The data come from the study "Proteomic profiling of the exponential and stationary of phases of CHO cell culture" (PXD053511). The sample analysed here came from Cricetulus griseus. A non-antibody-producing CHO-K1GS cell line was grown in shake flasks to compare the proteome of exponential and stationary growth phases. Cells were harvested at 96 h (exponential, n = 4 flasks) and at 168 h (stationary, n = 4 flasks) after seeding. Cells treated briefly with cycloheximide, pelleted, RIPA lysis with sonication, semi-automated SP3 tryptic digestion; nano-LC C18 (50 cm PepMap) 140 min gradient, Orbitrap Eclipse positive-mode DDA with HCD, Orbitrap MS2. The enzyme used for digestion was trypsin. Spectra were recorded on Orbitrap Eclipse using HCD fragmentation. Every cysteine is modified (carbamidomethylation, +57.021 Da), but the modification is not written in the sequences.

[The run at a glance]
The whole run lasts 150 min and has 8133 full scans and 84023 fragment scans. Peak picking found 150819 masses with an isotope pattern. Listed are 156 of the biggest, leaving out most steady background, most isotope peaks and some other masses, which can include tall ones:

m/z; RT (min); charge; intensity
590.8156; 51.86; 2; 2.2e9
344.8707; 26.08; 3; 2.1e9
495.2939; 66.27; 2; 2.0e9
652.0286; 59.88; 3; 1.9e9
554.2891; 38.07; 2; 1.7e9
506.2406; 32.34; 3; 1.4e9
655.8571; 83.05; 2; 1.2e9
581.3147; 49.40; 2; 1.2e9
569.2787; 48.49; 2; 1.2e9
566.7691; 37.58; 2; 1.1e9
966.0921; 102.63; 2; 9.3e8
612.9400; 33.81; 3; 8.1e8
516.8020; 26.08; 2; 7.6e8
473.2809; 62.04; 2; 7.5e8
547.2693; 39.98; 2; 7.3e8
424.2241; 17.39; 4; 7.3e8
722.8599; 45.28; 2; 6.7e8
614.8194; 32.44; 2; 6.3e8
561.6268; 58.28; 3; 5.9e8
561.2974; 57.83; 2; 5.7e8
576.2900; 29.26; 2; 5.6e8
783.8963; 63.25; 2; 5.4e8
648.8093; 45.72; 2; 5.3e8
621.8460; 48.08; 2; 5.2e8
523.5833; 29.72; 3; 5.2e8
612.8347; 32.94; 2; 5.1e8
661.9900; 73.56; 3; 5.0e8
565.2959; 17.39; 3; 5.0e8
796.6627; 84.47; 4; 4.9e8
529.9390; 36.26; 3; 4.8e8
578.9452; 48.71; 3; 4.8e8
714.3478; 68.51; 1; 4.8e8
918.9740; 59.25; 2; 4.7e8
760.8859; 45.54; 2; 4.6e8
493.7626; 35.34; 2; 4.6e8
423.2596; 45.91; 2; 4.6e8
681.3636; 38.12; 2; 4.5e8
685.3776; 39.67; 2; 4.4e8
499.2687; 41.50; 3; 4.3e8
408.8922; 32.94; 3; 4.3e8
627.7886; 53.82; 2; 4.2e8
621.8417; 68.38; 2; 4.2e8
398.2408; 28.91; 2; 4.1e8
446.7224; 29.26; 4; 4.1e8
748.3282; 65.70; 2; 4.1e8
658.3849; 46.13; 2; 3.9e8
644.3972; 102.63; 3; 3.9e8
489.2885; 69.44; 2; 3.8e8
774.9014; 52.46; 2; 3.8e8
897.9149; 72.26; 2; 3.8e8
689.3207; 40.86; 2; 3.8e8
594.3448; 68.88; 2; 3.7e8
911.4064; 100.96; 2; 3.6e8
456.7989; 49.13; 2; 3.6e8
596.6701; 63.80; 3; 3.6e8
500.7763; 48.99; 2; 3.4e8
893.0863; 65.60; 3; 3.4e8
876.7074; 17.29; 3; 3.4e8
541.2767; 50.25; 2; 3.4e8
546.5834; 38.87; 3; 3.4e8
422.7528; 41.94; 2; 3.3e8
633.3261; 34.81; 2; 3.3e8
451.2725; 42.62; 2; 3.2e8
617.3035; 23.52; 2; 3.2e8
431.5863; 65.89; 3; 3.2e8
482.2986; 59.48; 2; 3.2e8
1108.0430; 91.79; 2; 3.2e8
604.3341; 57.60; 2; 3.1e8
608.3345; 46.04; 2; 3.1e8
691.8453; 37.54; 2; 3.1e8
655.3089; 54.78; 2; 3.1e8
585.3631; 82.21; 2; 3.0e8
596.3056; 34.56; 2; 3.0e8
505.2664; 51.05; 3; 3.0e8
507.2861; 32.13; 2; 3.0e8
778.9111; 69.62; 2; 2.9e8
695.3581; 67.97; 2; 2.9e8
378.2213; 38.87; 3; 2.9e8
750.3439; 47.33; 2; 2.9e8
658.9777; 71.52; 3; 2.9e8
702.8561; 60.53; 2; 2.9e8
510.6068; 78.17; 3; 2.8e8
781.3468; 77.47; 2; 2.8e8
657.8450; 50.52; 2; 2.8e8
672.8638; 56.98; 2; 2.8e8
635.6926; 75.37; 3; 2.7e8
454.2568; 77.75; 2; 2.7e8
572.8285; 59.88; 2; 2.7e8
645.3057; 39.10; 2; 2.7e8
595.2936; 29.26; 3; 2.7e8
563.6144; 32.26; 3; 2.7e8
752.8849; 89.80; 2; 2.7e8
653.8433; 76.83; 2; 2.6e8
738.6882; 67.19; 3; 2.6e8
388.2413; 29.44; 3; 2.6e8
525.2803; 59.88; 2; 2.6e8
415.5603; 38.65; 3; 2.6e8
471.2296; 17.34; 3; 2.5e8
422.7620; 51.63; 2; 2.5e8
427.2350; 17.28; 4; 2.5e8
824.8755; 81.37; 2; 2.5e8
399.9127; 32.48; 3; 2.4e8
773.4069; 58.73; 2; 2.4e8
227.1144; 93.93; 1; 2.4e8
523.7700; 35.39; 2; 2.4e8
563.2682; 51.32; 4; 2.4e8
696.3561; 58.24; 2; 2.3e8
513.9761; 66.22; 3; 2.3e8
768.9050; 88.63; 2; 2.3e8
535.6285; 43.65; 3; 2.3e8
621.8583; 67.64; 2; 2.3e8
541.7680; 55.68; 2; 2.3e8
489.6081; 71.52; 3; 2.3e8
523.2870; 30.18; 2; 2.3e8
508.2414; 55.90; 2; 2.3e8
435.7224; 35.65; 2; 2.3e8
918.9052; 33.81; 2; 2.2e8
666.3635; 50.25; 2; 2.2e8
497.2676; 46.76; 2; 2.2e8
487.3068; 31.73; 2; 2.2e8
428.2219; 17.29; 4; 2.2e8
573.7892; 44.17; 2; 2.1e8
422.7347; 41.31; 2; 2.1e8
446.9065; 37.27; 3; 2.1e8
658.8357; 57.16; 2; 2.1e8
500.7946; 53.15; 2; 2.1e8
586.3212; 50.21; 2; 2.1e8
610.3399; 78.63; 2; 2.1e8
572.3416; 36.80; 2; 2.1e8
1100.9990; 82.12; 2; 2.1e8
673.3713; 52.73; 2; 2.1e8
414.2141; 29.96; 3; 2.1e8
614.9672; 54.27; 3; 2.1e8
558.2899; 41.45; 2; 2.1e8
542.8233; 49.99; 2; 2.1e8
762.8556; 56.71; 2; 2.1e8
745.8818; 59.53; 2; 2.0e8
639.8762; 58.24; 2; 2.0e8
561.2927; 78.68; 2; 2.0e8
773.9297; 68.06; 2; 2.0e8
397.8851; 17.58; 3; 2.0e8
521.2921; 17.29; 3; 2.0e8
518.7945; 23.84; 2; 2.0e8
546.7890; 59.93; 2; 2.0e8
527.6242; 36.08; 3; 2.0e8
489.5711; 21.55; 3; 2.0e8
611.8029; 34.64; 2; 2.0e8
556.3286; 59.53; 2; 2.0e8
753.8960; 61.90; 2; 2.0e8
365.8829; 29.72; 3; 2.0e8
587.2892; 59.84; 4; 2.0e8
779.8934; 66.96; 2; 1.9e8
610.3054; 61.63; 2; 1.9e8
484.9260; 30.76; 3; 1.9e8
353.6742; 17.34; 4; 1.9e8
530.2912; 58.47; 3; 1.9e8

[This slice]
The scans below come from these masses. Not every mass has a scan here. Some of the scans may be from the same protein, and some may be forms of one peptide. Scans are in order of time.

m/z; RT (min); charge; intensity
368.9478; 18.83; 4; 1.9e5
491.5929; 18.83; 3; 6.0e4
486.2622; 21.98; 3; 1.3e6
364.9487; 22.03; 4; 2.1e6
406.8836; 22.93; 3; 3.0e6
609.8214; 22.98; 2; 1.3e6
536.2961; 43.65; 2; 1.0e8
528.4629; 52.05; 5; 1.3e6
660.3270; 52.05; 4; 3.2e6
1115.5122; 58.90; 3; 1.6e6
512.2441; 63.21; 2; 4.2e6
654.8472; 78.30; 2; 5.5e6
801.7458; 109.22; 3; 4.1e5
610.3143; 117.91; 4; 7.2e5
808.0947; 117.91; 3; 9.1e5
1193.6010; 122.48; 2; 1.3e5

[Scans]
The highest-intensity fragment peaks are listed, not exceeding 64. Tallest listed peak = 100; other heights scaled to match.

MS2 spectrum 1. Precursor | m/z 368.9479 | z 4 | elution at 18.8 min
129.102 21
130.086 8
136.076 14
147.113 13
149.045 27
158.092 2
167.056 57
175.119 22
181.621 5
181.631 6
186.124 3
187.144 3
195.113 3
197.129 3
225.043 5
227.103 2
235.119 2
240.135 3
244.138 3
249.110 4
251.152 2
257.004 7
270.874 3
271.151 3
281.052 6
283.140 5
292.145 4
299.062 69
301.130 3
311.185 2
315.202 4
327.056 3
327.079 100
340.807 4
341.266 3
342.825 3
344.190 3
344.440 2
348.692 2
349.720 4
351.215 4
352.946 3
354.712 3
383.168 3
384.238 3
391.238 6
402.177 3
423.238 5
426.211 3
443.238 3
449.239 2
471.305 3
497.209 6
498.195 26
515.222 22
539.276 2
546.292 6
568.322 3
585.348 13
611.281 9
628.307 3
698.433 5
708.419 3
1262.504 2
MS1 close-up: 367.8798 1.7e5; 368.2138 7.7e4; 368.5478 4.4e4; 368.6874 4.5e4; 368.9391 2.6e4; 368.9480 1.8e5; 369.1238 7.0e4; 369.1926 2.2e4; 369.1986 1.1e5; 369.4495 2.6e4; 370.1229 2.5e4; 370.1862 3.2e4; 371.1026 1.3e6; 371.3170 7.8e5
Peptide call: QRDDIM[Oxidation]INRPAK - secure
Protein: a variant or close relative of Transcription factor BTF3 (I79_016847, G3I0G1)
Matched peaks:
129.102 21 y1-H2O
130.086 8 y1-NH3
136.076 14 none
147.113 13 y1
149.045 27 none
158.092 2 none
167.056 57 none
175.119 22 none
181.621 5 none
181.631 6 none
186.124 3 none
187.144 3 none
195.113 3 none
197.129 3 none
225.043 5 none
227.103 2 none
235.119 2 none
240.135 3 none
244.138 3 none
249.110 4 b4-H2O(2+)
251.152 2 none
257.004 7 none
270.874 3 none
271.151 3 none
281.052 6 none
283.140 5 none
292.145 4 none
299.062 69 none
301.130 3 none
311.185 2 none
315.202 4 y3
327.056 3 none
327.079 100 none
340.807 4 none
341.266 3 none
342.825 3 none
344.190 3 none
344.440 2 none
348.692 2 none
349.720 4 y6(2+)
351.215 4 none
352.946 3 precursor-CH4SO(4+)
354.712 3 none
383.168 3 b3-NH3
384.238 3 int. INR
391.238 6 y7-CH4SO(2+)
402.177 3 none
423.238 5 y7(2+)
426.211 3 none
443.238 3 none
449.239 2 none
471.305 3 y4
497.209 6 b4-H2O
498.195 26 b4-NH3
515.222 22 b4
539.276 2 none
546.292 6 none
568.322 3 y5-NH3
585.348 13 y5
611.281 9 b5-NH3
628.307 3 b5
698.433 5 y6
708.419 3 none
1262.504 2 none

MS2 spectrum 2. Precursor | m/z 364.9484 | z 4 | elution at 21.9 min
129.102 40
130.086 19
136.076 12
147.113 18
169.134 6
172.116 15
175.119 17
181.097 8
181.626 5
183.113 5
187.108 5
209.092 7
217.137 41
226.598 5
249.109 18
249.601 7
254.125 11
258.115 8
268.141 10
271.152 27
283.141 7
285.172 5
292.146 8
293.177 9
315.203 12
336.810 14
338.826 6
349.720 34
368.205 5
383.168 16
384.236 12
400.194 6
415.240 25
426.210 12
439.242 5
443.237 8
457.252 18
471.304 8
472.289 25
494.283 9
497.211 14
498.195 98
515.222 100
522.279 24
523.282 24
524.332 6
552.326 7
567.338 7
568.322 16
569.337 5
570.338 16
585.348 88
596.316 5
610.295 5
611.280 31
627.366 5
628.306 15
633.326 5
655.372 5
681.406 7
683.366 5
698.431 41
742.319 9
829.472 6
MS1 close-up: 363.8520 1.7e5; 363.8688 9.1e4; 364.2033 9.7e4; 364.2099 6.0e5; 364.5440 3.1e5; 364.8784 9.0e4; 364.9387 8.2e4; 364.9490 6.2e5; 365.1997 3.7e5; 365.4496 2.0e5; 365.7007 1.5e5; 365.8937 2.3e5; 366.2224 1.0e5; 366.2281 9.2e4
Relative to scan 1, the neutral mass is about 16.00 Da lighter. The peaks in common include that scan's b4, b5, y1, y3, y4, y5, y6 and y6(2+). Shifted by that mass, divided by the ion's charge: that scan's y7(2+) to 415.240.
Peptide call: QRDDIMINRPAK - secure
Protein: a variant or close relative of Transcription factor BTF3 (I79_016847, G3I0G1)
Matched peaks:
129.102 40 y1-H2O
130.086 19 y1-NH3
136.076 12 none
147.113 18 y1
169.134 6 none
172.116 15 none
175.119 17 none
181.097 8 none
181.626 5 none
183.113 5 none
187.108 5 none
209.092 7 none
217.137 41 none
226.598 5 none
249.109 18 b4-H2O(2+)
249.601 7 b4-NH3(2+)
254.125 11 none
258.115 8 b4(2+)
268.141 10 b2-NH3
271.152 27 none
283.141 7 none
285.172 5 none
292.146 8 none
293.177 9 y5(2+)
315.203 12 y3
336.810 14 none
338.826 6 none
349.720 34 y6(2+)
368.205 5 none
383.168 16 b3-NH3
384.236 12 int. INR
400.194 6 b3
415.240 25 y7(2+)
426.210 12 none
439.242 5 int. NRPA
443.237 8 none
457.252 18 none
471.304 8 y4
472.289 25 none
494.283 9 none
497.211 14 b4-H2O
498.195 98 b4-NH3
515.222 100 b4
522.279 24 none
523.282 24 none
524.332 6 none
552.326 7 none
567.338 7 none
568.322 16 y5-NH3
569.337 5 none
570.338 16 none
585.348 88 y5
596.316 5 none
610.295 5 b5-H2O
611.280 31 b5-NH3
627.366 5 none
628.306 15 b5
633.326 5 none
655.372 5 none
681.406 7 y6-NH3
683.366 5 none
698.431 41 y6
742.319 9 b6-NH3
829.472 6 y7
Likely co-fragmented peptide: RGGPPGPPISR, 3+, precursor 364.21. Ions: 175.119: y1; 271.152: b3; 368.205: b4; 472.289: y4; 522.279: b6; 569.337: y5

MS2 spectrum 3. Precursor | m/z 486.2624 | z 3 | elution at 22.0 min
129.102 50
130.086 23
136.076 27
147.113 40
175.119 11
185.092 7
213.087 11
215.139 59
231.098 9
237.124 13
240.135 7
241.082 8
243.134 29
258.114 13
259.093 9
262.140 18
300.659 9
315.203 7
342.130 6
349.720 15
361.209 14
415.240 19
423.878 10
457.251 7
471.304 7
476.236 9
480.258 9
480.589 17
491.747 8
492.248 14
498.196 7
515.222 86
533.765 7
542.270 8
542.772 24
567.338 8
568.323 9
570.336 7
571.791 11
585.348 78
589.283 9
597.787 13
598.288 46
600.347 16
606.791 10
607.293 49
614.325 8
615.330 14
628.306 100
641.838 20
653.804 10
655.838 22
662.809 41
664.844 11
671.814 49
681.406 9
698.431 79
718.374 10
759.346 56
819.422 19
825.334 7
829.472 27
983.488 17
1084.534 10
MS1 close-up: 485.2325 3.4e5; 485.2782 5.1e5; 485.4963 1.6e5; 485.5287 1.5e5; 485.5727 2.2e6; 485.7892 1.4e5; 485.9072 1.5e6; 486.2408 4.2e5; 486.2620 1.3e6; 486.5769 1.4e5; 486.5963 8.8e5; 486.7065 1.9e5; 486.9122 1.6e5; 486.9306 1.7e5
Same neutral mass as scan 2, at another charge and at about the same time. Recurring here: that scan's y1, y3, y4, y5, y6, y6(2+), y7 and y7(2+).
Peptide call: QRDDIMINRPAK - secure
Protein: a variant or close relative of Transcription factor BTF3 (I79_016847, G3I0G1)
Matched peaks:
129.102 50 y1-H2O
130.086 23 y1-NH3
136.076 27 none
147.113 40 y1
175.119 11 none
185.092 7 none
213.087 11 none
215.139 59 none
231.098 9 none
237.124 13 none
240.135 7 none
241.082 8 none
243.134 29 none
258.114 13 b4(2+)
259.093 9 none
262.140 18 none
300.659 9 none
315.203 7 y3
342.130 6 none
349.720 15 y6(2+)
361.209 14 none
415.240 19 y7(2+)
423.878 10 none
457.251 7 none
471.304 7 y4
476.236 9 none
480.258 9 precursor-H2O(3+)
480.589 17 precursor-NH3(3+)
491.747 8 none
492.248 14 none
498.196 7 b4-NH3
515.222 86 b4
533.765 7 none
542.270 8 none
542.772 24 none
567.338 8 none
568.323 9 y5-NH3
570.336 7 none
571.791 11 b9(2+)
585.348 78 y5
589.283 9 none
597.787 13 none
598.288 46 none
600.347 16 none
606.791 10 none
607.293 49 none
614.325 8 none
615.330 14 none
628.306 100 b5
641.838 20 none
653.804 10 none
655.838 22 b11(2+)
662.809 41 none
664.844 11 none
671.814 49 none
681.406 9 y6-NH3
698.431 79 y6
718.374 10 none
759.346 56 b6
819.422 19 none
825.334 7 none
829.472 27 y7
983.488 17 none
1084.534 10 none
Likely co-fragmented peptide: LEETYTNKDVDK, 3+, precursor 485.57. Ions: 243.134: b2; 262.140: y2; 361.209: y3; 476.236: y4; 718.374: y6; 819.422: y7

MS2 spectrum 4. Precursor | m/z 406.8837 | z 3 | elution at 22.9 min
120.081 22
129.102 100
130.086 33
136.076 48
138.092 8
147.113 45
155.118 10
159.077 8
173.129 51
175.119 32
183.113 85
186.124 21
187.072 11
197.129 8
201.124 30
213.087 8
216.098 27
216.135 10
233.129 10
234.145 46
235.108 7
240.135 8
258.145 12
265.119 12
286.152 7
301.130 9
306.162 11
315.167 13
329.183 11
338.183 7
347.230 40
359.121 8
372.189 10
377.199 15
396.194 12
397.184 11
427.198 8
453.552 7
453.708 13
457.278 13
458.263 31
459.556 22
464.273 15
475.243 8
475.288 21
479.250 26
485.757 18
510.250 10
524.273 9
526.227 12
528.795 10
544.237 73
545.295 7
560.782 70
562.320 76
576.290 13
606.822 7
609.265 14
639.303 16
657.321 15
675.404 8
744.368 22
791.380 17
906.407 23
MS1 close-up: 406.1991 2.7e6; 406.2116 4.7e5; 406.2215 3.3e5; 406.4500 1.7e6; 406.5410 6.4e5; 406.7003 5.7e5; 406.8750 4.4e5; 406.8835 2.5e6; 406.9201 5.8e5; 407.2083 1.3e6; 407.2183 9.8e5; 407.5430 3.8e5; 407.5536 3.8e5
Peptide call: GKGEGDLSQLSK - secure
Protein: Spliceosome-associated protein CWC15 homolog (H671_4g13327, A0A061I542)
Matched peaks:
120.081 22 none
129.102 100 y1-H2O
130.086 33 y1-NH3
136.076 48 none
138.092 8 none
147.113 45 y1
155.118 10 none
159.077 8 none
173.129 51 none
175.119 32 none
183.113 85 none
186.124 21 b2
187.072 11 none
197.129 8 none
201.124 30 none
213.087 8 none
216.098 27 none
216.135 10 y2-H2O
233.129 10 none
234.145 46 y2
235.108 7 none
240.135 8 none
258.145 12 none
265.119 12 none
286.152 7 none
301.130 9 none
306.162 11 none
315.167 13 int. KGE
329.183 11 int. LSQ
338.183 7 none
347.230 40 y3
359.121 8 int. GEGD
372.189 10 b4
377.199 15 none
396.194 12 none
397.184 11 none
427.198 8 none
453.552 7 none
453.708 13 none
457.278 13 y4-H2O
458.263 31 y4-NH3
459.556 22 none
464.273 15 none
475.243 8 none
475.288 21 y4
479.250 26 none
485.757 18 none
510.250 10 none
524.273 9 none
526.227 12 b6-H2O
528.795 10 none
544.237 73 b6
545.295 7 y5-NH3
560.782 70 none
562.320 76 y5
576.290 13 none
606.822 7 none
609.265 14 none
639.303 16 none
657.321 15 b7
675.404 8 y6
744.368 22 none
791.380 17 none
906.407 23 none
Likely co-fragmented peptide: TVIDSQTHYR, 3+, precursor 407.21. Ions: 175.119: y1; 201.124: b2; 338.183: y2; 475.243: y3; 576.290: y4; 791.380: y6; 906.407: y7

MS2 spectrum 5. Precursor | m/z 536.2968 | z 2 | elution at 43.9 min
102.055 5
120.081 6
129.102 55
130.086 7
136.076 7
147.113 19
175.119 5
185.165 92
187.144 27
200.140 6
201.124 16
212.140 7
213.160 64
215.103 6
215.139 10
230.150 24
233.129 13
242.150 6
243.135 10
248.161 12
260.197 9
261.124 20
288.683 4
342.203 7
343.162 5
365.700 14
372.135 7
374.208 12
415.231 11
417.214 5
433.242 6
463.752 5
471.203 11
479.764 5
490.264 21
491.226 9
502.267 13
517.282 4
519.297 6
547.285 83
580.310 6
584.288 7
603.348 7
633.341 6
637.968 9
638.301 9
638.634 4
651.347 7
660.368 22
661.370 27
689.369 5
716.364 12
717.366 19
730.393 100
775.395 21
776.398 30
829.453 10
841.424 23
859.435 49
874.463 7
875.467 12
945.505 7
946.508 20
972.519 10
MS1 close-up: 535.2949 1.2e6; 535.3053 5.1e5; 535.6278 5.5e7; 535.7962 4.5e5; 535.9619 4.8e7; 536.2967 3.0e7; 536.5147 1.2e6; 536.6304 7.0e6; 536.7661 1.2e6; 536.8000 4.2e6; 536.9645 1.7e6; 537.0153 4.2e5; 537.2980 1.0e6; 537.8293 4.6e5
Peptide call: VLEPNCVIK - secure
Protein: Transcription factor BTF3 (I79_016847, G3I0G1)
Matched peaks:
102.055 5 immonium E
120.081 6 none
129.102 55 y1-H2O
130.086 7 y1-NH3
136.076 7 none
147.113 19 y1
175.119 5 none
185.165 92 a2
187.144 27 none
200.140 6 none
201.124 16 none
212.140 7 none
213.160 64 b2
215.103 6 none
215.139 10 none
230.150 24 none
233.129 13 none
242.150 6 none
243.135 10 none
248.161 12 none
260.197 9 y2
261.124 20 none
288.683 4 none
342.203 7 b3
343.162 5 none
365.700 14 y6(2+)
372.135 7 int. PNC
374.208 12 none
415.231 11 none
417.214 5 none
433.242 6 none
463.752 5 none
471.203 11 int. PNCV
479.764 5 none
490.264 21 none
491.226 9 none
502.267 13 y4-NH3
517.282 4 none
519.297 6 y4
547.285 83 none
580.310 6 none
584.288 7 int. PNCVI
603.348 7 none
633.341 6 y5
637.968 9 none
638.301 9 none
638.634 4 none
651.347 7 none
660.368 22 none
661.370 27 none
689.369 5 none
716.364 12 none
717.366 19 none
730.393 100 y6
775.395 21 none
776.398 30 none
829.453 10 none
841.424 23 y7-H2O
859.435 49 y7
874.463 7 none
875.467 12 none
945.505 7 none
946.508 20 none
972.519 10 y8
Likely co-fragmented peptide: TKPYIQVDIGGGQTK, 3+, precursor 535.63. Ions: 230.150: b2; 248.161: y2; 433.242: y4; 490.264: b4; 547.285: y6; 603.348: b5; 660.368: y7; 775.395: y8; 874.463: y9; 945.505: b8

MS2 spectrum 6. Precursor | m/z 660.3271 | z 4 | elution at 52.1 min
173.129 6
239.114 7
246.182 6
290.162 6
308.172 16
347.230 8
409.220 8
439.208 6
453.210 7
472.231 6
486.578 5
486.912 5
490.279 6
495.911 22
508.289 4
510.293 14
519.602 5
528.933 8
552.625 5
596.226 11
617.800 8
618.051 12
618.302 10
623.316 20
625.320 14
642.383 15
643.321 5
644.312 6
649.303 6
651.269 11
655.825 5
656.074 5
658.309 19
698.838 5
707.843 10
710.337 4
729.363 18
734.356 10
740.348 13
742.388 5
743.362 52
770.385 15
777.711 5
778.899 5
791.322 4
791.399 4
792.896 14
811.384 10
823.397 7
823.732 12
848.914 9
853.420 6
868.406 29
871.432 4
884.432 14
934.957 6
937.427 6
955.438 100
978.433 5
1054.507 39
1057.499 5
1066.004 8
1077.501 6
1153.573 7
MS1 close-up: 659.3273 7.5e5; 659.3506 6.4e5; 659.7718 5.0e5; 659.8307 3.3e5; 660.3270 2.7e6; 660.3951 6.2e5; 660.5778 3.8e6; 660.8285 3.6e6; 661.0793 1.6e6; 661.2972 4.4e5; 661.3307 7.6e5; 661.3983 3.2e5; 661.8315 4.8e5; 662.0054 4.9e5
Peptide call: AVHTVDFTADKYHVVSGADDYTVK - secure
Protein: Transcription factor BTF3 (I79_016847, G3I0G1)
Matched peaks:
173.129 6 none
239.114 7 int. HT
246.182 6 y2
290.162 6 b3-H2O
308.172 16 b3
347.230 8 y3
409.220 8 b4
439.208 6 none
453.210 7 int. HTVD
472.231 6 none
486.578 5 none
486.912 5 none
490.279 6 b5-H2O
495.911 22 b13(3+)
508.289 4 b5
510.293 14 y4
519.602 5 none
528.933 8 b14(3+)
552.625 5 none
596.226 11 none
617.800 8 y22(4+)
618.051 12 y22(4+)+i
618.302 10 y22(4+)+2i
623.316 20 b6
625.320 14 y5
642.383 15 none
643.321 5 none
644.312 6 none
649.303 6 none
651.269 11 none
655.825 5 precursor-H2O(4+)
656.074 5 precursor-NH3(4+)
658.309 19 none
698.838 5 none
707.843 10 none
710.337 4 b20(3+)
729.363 18 none
734.356 10 b13-H2O(2+)
740.348 13 y6
742.388 5 a7
743.362 52 b13(2+)
770.385 15 b7
777.711 5 y21(3+)
778.899 5 none
791.322 4 none
791.399 4 y14(2+)
792.896 14 b14(2+)
811.384 10 y7
823.397 7 y22(3+)
823.732 12 y22(3+)+i
848.914 9 y15(2+)
853.420 6 b8-H2O
868.406 29 y8
871.432 4 b8
884.432 14 y16(2+)
934.957 6 y17(2+)
937.427 6 y9-H2O
955.438 100 y9
978.433 5 none
1054.507 39 y10
1057.499 5 b10
1066.004 8 y19(2+)
1077.501 6 none
1153.573 7 y11

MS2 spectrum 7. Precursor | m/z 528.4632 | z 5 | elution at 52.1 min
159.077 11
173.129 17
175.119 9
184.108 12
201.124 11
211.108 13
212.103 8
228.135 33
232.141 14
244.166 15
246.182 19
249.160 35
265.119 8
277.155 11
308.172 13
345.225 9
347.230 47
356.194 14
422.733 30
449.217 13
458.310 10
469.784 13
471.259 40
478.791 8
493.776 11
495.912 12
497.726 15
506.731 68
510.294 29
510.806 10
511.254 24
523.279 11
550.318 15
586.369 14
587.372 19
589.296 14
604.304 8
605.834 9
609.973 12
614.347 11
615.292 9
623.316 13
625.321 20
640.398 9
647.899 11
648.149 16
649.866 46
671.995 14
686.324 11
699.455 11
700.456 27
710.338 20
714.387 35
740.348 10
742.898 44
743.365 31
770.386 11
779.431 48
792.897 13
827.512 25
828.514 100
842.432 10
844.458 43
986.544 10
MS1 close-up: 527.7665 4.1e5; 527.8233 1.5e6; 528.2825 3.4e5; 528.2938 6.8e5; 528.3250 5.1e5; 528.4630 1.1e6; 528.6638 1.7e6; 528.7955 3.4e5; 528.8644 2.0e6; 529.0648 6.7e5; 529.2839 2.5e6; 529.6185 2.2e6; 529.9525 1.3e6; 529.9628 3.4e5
Same neutral mass as scan 6, in a different charge state and at about the same time. The peaks in common include that scan's b13(3+), b14(2+), b20(3+), y2, y3, y4, y5 and y6.
Peptide call: AVHTVDFTADKYHVVSGADDYTVK - secure
Protein: Transcription factor BTF3 (I79_016847, G3I0G1)
Matched peaks:
159.077 11 none
173.129 17 none
175.119 9 none
184.108 12 none
201.124 11 none
211.108 13 none
212.103 8 none
228.135 33 none
232.141 14 none
244.166 15 none
246.182 19 y2
249.160 35 none
265.119 8 none
277.155 11 none
308.172 13 b3
345.225 9 none
347.230 47 y3
356.194 14 none
422.733 30 none
449.217 13 none
458.310 10 none
469.784 13 none
471.259 40 none
478.791 8 none
493.776 11 none
495.912 12 b13(3+)
497.726 15 none
506.731 68 none
510.294 29 y4
510.806 10 none
511.254 24 none
523.279 11 none
550.318 15 none
586.369 14 none
587.372 19 none
589.296 14 none
604.304 8 none
605.834 9 none
609.973 12 b17(3+)
614.347 11 none
615.292 9 none
623.316 13 b6
625.321 20 y5
640.398 9 none
647.899 11 none
648.149 16 none
649.866 46 none
671.995 14 b19(3+)
686.324 11 none
699.455 11 none
700.456 27 none
710.338 20 b20(3+)
714.387 35 none
740.348 10 y6
742.898 44 none
743.365 31 b13(2+)
770.386 11 b7
779.431 48 none
792.897 13 b14(2+)
827.512 25 none
828.514 100 none
842.432 10 b15(2+)
844.458 43 none
986.544 10 none
Likely co-fragmented peptide: VQQIQLLGR, 2+, precursor 527.82. Ions: 175.119: y1; 228.135: b2; 232.141: y2; 345.225: y3; 356.194: b3; 458.310: y4; 586.369: y5; 699.455: y6; 827.512: y7

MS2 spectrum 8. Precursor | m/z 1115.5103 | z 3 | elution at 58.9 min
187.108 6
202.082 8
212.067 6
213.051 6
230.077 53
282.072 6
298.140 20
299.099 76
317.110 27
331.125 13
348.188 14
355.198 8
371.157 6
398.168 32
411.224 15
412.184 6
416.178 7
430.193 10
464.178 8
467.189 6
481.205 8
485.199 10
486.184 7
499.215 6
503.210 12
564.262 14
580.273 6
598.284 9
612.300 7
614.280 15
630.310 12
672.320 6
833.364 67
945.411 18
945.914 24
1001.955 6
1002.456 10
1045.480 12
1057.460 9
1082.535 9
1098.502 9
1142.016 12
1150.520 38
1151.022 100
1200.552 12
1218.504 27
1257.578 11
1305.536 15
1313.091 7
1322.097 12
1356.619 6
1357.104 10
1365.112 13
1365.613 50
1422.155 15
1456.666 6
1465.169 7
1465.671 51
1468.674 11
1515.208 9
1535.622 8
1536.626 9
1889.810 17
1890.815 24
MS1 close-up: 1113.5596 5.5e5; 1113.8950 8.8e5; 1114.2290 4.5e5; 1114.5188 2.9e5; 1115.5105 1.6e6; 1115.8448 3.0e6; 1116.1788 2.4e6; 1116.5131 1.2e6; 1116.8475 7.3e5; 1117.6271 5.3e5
Peptide call: NDSVSLSENVPAELPEKTESPCQPGDTDKNS - probable
Protein: Transcription factor BTF3 (I79_016847, G3I0G1)
Matched peaks:
187.108 6 int. SV
202.082 8 a2
212.067 6 b2-H2O
213.051 6 b2-NH3
230.077 53 b2
282.072 6 none
298.140 20 int. PAE
299.099 76 b3-H2O
317.110 27 b3
331.125 13 int. SEN
348.188 14 y3
355.198 8 int. PEK
371.157 6 int. PGDT
398.168 32 b4-H2O
411.224 15 int. PAEL
412.184 6 none
416.178 7 b4
430.193 10 int. SENV
464.178 8 none
467.189 6 none
481.205 8 none
485.199 10 b5-H2O
486.184 7 b5-NH3
499.215 6 none
503.210 12 b5
564.262 14 y5
580.273 6 none
598.284 9 b6-H2O
612.300 7 none
614.280 15 int. PGDTDK
630.310 12 none
672.320 6 int. PEKTES
833.364 67 y8
945.411 18 y17(2+)
945.914 24 y17(2+)+i
1001.955 6 y18(2+)
1002.456 10 y18(2+)+i
1045.480 12 b10
1057.460 9 none
1082.535 9 none
1098.502 9 none
1142.016 12 y21-NH3(2+)
1150.520 38 y21(2+)
1151.022 100 y21(2+)+i
1200.552 12 none
1218.504 27 y11
1257.578 11 none
1305.536 15 y12
1313.091 7 y24-NH3(2+)
1322.097 12 none
1356.619 6 none
1357.104 10 none
1365.112 13 y25(2+)
1365.613 50 none
1422.155 15 none
1456.666 6 y27-NH3(2+)
1465.169 7 y27(2+)
1465.671 51 none
1468.674 11 none
1515.208 9 none
1535.622 8 y14
1536.626 9 y14+i
1889.810 17 y17
1890.815 24 y17+i

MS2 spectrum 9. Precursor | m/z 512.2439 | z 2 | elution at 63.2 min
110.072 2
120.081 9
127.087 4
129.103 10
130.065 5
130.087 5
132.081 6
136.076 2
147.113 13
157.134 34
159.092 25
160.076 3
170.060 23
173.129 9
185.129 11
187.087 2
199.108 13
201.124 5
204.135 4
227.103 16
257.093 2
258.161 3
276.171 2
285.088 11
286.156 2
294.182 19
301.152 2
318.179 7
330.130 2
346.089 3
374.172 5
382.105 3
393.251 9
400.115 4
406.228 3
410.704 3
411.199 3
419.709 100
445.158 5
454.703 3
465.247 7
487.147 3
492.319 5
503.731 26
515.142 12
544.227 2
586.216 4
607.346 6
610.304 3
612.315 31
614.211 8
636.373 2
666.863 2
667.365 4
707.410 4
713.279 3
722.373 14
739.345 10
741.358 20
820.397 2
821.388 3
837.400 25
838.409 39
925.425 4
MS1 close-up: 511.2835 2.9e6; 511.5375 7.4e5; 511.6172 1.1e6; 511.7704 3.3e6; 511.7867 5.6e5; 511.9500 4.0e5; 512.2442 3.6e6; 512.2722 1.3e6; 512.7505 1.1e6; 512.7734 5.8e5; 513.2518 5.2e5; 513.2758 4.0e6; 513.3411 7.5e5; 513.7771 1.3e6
Peptide call: WDDDVVFK - secure
Protein: Spliceosome-associated protein CWC15 homolog (H671_4g13327, A0A061I542)
Matched peaks:
110.072 2 none
120.081 9 immonium F
127.087 4 none
129.103 10 y1-H2O
130.065 5 none
130.087 5 y1-NH3
132.081 6 none
136.076 2 none
147.113 13 y1
157.134 34 none
159.092 25 immonium W
160.076 3 none
170.060 23 none
173.129 9 none
185.129 11 none
187.087 2 none
199.108 13 none
201.124 5 none
204.135 4 none
227.103 16 none
257.093 2 none
258.161 3 none
276.171 2 y2-H2O
285.088 11 none
286.156 2 none
294.182 19 y2
301.152 2 none
318.179 7 none
330.130 2 int. DDV
346.089 3 int. DDD
374.172 5 none
382.105 3 none
393.251 9 y3
400.115 4 none
406.228 3 none
410.704 3 none
411.199 3 none
419.709 100 none
445.158 5 int. DDDV
454.703 3 none
465.247 7 none
487.147 3 none
492.319 5 y4
503.731 26 precursor-NH3(2+)
515.142 12 none
544.227 2 none
586.216 4 none
607.346 6 y5
610.304 3 none
612.315 31 none
614.211 8 none
636.373 2 none
666.863 2 none
667.365 4 none
707.410 4 none
713.279 3 none
722.373 14 y6
739.345 10 none
741.358 20 none
820.397 2 none
821.388 3 none
837.400 25 y7
838.409 39 none
925.425 4 none
Likely co-fragmented peptide: ALPEFFNGK, 2+, precursor 511.77. Ions: 185.129: b2; 204.135: y2; 318.179: y3; 465.247: y4; 612.315: y5; 741.358: y6; 838.409: y7

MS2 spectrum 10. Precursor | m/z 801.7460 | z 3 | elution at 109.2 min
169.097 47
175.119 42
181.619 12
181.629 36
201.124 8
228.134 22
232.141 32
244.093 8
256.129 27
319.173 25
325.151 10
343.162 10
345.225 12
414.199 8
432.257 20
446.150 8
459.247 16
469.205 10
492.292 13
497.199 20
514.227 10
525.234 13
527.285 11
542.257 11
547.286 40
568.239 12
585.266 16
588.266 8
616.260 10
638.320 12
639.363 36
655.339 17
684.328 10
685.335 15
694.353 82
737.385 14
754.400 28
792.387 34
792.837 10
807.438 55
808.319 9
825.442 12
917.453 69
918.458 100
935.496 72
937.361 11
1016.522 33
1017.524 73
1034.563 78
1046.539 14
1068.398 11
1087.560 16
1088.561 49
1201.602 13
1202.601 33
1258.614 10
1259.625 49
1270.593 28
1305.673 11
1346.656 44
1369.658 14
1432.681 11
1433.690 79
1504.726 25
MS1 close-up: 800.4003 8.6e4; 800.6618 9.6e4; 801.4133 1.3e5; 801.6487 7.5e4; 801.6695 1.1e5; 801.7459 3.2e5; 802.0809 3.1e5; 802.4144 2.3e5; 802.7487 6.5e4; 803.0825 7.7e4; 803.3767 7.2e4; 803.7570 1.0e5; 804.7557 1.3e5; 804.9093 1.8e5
Peptide call: QDGQLLVAGSEDGVVQLFDISGR - secure
Protein: Transcription factor BTF3 (I79_016847, G3I0G1)
Matched peaks:
169.097 47 none
175.119 42 y1
181.619 12 none
181.629 36 none
201.124 8 int. IS
228.134 22 int. VQ
232.141 32 y2
244.093 8 b2
256.129 27 none
319.173 25 y3
325.151 10 none
343.162 10 none
345.225 12 none
414.199 8 int. DGQL
432.257 20 y4
446.150 8 none
459.247 16 y8-H2O(2+)
469.205 10 none
492.292 13 none
497.199 20 none
514.227 10 none
525.234 13 b5-NH3
527.285 11 none
542.257 11 b5
547.286 40 y5
568.239 12 none
585.266 16 none
588.266 8 none
616.260 10 none
638.320 12 b6-NH3
639.363 36 none
655.339 17 b6
684.328 10 none
685.335 15 none
694.353 82 y6
737.385 14 b7-NH3
754.400 28 none
792.387 34 none
792.837 10 none
807.438 55 y7
808.319 9 none
825.442 12 b8
917.453 69 none
918.458 100 none
935.496 72 y8
937.361 11 none
1016.522 33 none
1017.524 73 none
1034.563 78 y9
1046.539 14 none
1068.398 11 none
1087.560 16 none
1088.561 49 none
1201.602 13 none
1202.601 33 none
1258.614 10 none
1259.625 49 none
1270.593 28 b13
1305.673 11 y12
1346.656 44 none
1369.658 14 b14
1432.681 11 none
1433.690 79 none
1504.726 25 y14-NH3

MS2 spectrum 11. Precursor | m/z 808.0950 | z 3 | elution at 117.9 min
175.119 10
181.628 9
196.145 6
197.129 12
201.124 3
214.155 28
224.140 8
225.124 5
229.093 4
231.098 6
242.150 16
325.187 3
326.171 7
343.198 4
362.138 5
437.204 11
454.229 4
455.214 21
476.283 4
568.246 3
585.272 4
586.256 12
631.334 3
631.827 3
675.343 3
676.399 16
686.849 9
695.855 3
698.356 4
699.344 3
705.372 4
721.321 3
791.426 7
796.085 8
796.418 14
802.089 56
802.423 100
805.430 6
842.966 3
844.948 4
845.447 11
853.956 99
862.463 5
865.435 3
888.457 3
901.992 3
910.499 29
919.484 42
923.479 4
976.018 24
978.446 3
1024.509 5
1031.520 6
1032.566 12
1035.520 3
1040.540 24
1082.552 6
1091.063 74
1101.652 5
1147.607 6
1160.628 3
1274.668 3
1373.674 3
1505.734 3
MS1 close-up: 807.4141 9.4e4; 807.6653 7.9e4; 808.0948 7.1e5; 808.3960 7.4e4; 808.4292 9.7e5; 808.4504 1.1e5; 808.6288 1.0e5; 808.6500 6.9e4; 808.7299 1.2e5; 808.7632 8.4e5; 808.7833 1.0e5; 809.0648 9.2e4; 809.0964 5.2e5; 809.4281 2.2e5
Peptide call: not identified

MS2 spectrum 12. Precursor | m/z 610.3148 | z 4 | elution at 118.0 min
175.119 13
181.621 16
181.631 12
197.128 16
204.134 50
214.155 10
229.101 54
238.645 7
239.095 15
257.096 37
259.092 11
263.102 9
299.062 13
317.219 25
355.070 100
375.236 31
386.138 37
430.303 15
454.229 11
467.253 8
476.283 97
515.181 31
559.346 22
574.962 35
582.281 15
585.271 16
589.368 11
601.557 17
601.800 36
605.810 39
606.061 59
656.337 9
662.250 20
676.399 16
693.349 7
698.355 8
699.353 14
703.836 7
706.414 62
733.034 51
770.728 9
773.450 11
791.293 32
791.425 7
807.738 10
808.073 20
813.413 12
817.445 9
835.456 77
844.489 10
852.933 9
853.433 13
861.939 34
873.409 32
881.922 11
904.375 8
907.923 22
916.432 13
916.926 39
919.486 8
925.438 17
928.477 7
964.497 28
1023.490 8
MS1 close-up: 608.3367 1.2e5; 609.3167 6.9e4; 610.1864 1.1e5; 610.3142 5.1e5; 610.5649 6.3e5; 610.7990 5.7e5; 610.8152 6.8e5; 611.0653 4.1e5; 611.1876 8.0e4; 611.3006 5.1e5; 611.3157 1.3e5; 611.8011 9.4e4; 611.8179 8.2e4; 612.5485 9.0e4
Peptide call: no confident match

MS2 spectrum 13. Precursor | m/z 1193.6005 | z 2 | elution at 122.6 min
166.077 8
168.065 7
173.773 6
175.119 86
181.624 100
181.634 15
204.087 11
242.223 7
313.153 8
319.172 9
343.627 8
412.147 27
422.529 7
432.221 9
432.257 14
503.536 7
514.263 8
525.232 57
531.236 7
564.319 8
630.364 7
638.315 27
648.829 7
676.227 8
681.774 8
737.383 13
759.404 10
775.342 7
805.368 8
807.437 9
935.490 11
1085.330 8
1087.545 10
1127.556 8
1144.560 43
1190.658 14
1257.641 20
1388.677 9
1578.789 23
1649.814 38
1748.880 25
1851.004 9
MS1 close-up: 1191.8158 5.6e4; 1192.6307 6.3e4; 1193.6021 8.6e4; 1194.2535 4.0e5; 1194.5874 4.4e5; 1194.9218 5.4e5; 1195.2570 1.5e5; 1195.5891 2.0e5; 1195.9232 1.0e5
Relative to scan 10, this peptide measures about 17.03 Da lighter. The peaks in common include that scan's y1, y3, y4, y7 and y8. Moved by the same mass: scan 10's b5 to 525.232, b6 to 638.315.
Peptide call: [Gln->pyro-Glu]-QDGQLLVAGSEDGVVQLFDISGR - secure
Protein: Transcription factor BTF3 (I79_016847, G3I0G1)
Matched peaks:
166.077 8 none
168.065 7 none
173.773 6 none
175.119 86 y1
181.624 100 none
181.634 15 none
204.087 11 none
242.223 7 none
313.153 8 none
319.172 9 y3
343.627 8 none
412.147 27 b4
422.529 7 none
432.221 9 none
432.257 14 y4
503.536 7 none
514.263 8 none
525.232 57 b5
531.236 7 none
564.319 8 none
630.364 7 none
638.315 27 b6
648.829 7 none
676.227 8 none
681.774 8 none
737.383 13 b7
759.404 10 none
775.342 7 none
805.368 8 none
807.437 9 y7
935.490 11 y8
1085.330 8 none
1087.545 10 none
1127.556 8 none
1144.560 43 none
1190.658 14 y11
1257.641 20 none
1388.677 9 none
1578.789 23 y15
1649.814 38 y16
1748.880 25 y17
1851.004 9 none
Likely co-fragmented peptide: ASGASILSTLANLEGEETFEATMLGQAEEVVQER, 3+, precursor 1194.25. Ions: 432.221: y3; 759.404: y6; 1087.545: y9; 1144.560: y10; 1257.641: y11; 1388.677: y12

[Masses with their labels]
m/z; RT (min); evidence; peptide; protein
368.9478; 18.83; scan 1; QRDDIM[Oxidation]INRPAK; a variant or close relative of Transcription factor BTF3 (G3I0G1)
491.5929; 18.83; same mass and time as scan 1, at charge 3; QRDDIM[Oxidation]INRPAK; a variant or close relative of Transcription factor BTF3 (G3I0G1)
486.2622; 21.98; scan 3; QRDDIMINRPAK; a variant or close relative of Transcription factor BTF3 (G3I0G1)
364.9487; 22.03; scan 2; QRDDIMINRPAK; a variant or close relative of Transcription factor BTF3 (G3I0G1)
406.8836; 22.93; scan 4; GKGEGDLSQLSK; Spliceosome-associated protein CWC15 homolog (A0A061I542)
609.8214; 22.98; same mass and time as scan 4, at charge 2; GKGEGDLSQLSK; Spliceosome-associated protein CWC15 homolog (A0A061I542)
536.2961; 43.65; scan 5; VLEPNCVIK; Transcription factor BTF3 (G3I0G1)
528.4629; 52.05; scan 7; AVHTVDFTADKYHVVSGADDYTVK; Transcription factor BTF3 (G3I0G1)
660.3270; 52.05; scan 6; AVHTVDFTADKYHVVSGADDYTVK; Transcription factor BTF3 (G3I0G1)
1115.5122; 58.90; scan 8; NDSVSLSENVPAELPEKTESPCQPGDTDKNS; Transcription factor BTF3 (G3I0G1)
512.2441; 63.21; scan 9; WDDDVVFK; Spliceosome-associated protein CWC15 homolog (A0A061I542)
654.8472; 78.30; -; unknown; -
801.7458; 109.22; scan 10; QDGQLLVAGSEDGVVQLFDISGR; Transcription factor BTF3 (G3I0G1)
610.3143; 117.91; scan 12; unknown; -
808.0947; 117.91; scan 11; unknown; -
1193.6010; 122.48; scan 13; [Gln->pyro-Glu]-QDGQLLVAGSEDGVVQLFDISGR; Transcription factor BTF3 (G3I0G1)

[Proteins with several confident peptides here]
- Scans 1, 2, 3, 5, 6, 7, 8, 10 and 13: 5 peptides of Transcription factor BTF3 (I79_016847, G3I0G1) or of its close relatives.
- Scans 4 and 9: 2 peptides of Spliceosome-associated protein CWC15 homolog (H671_4g13327, A0A061I542). These scans cover residues 17-28 and 199-206 of its 240 residues.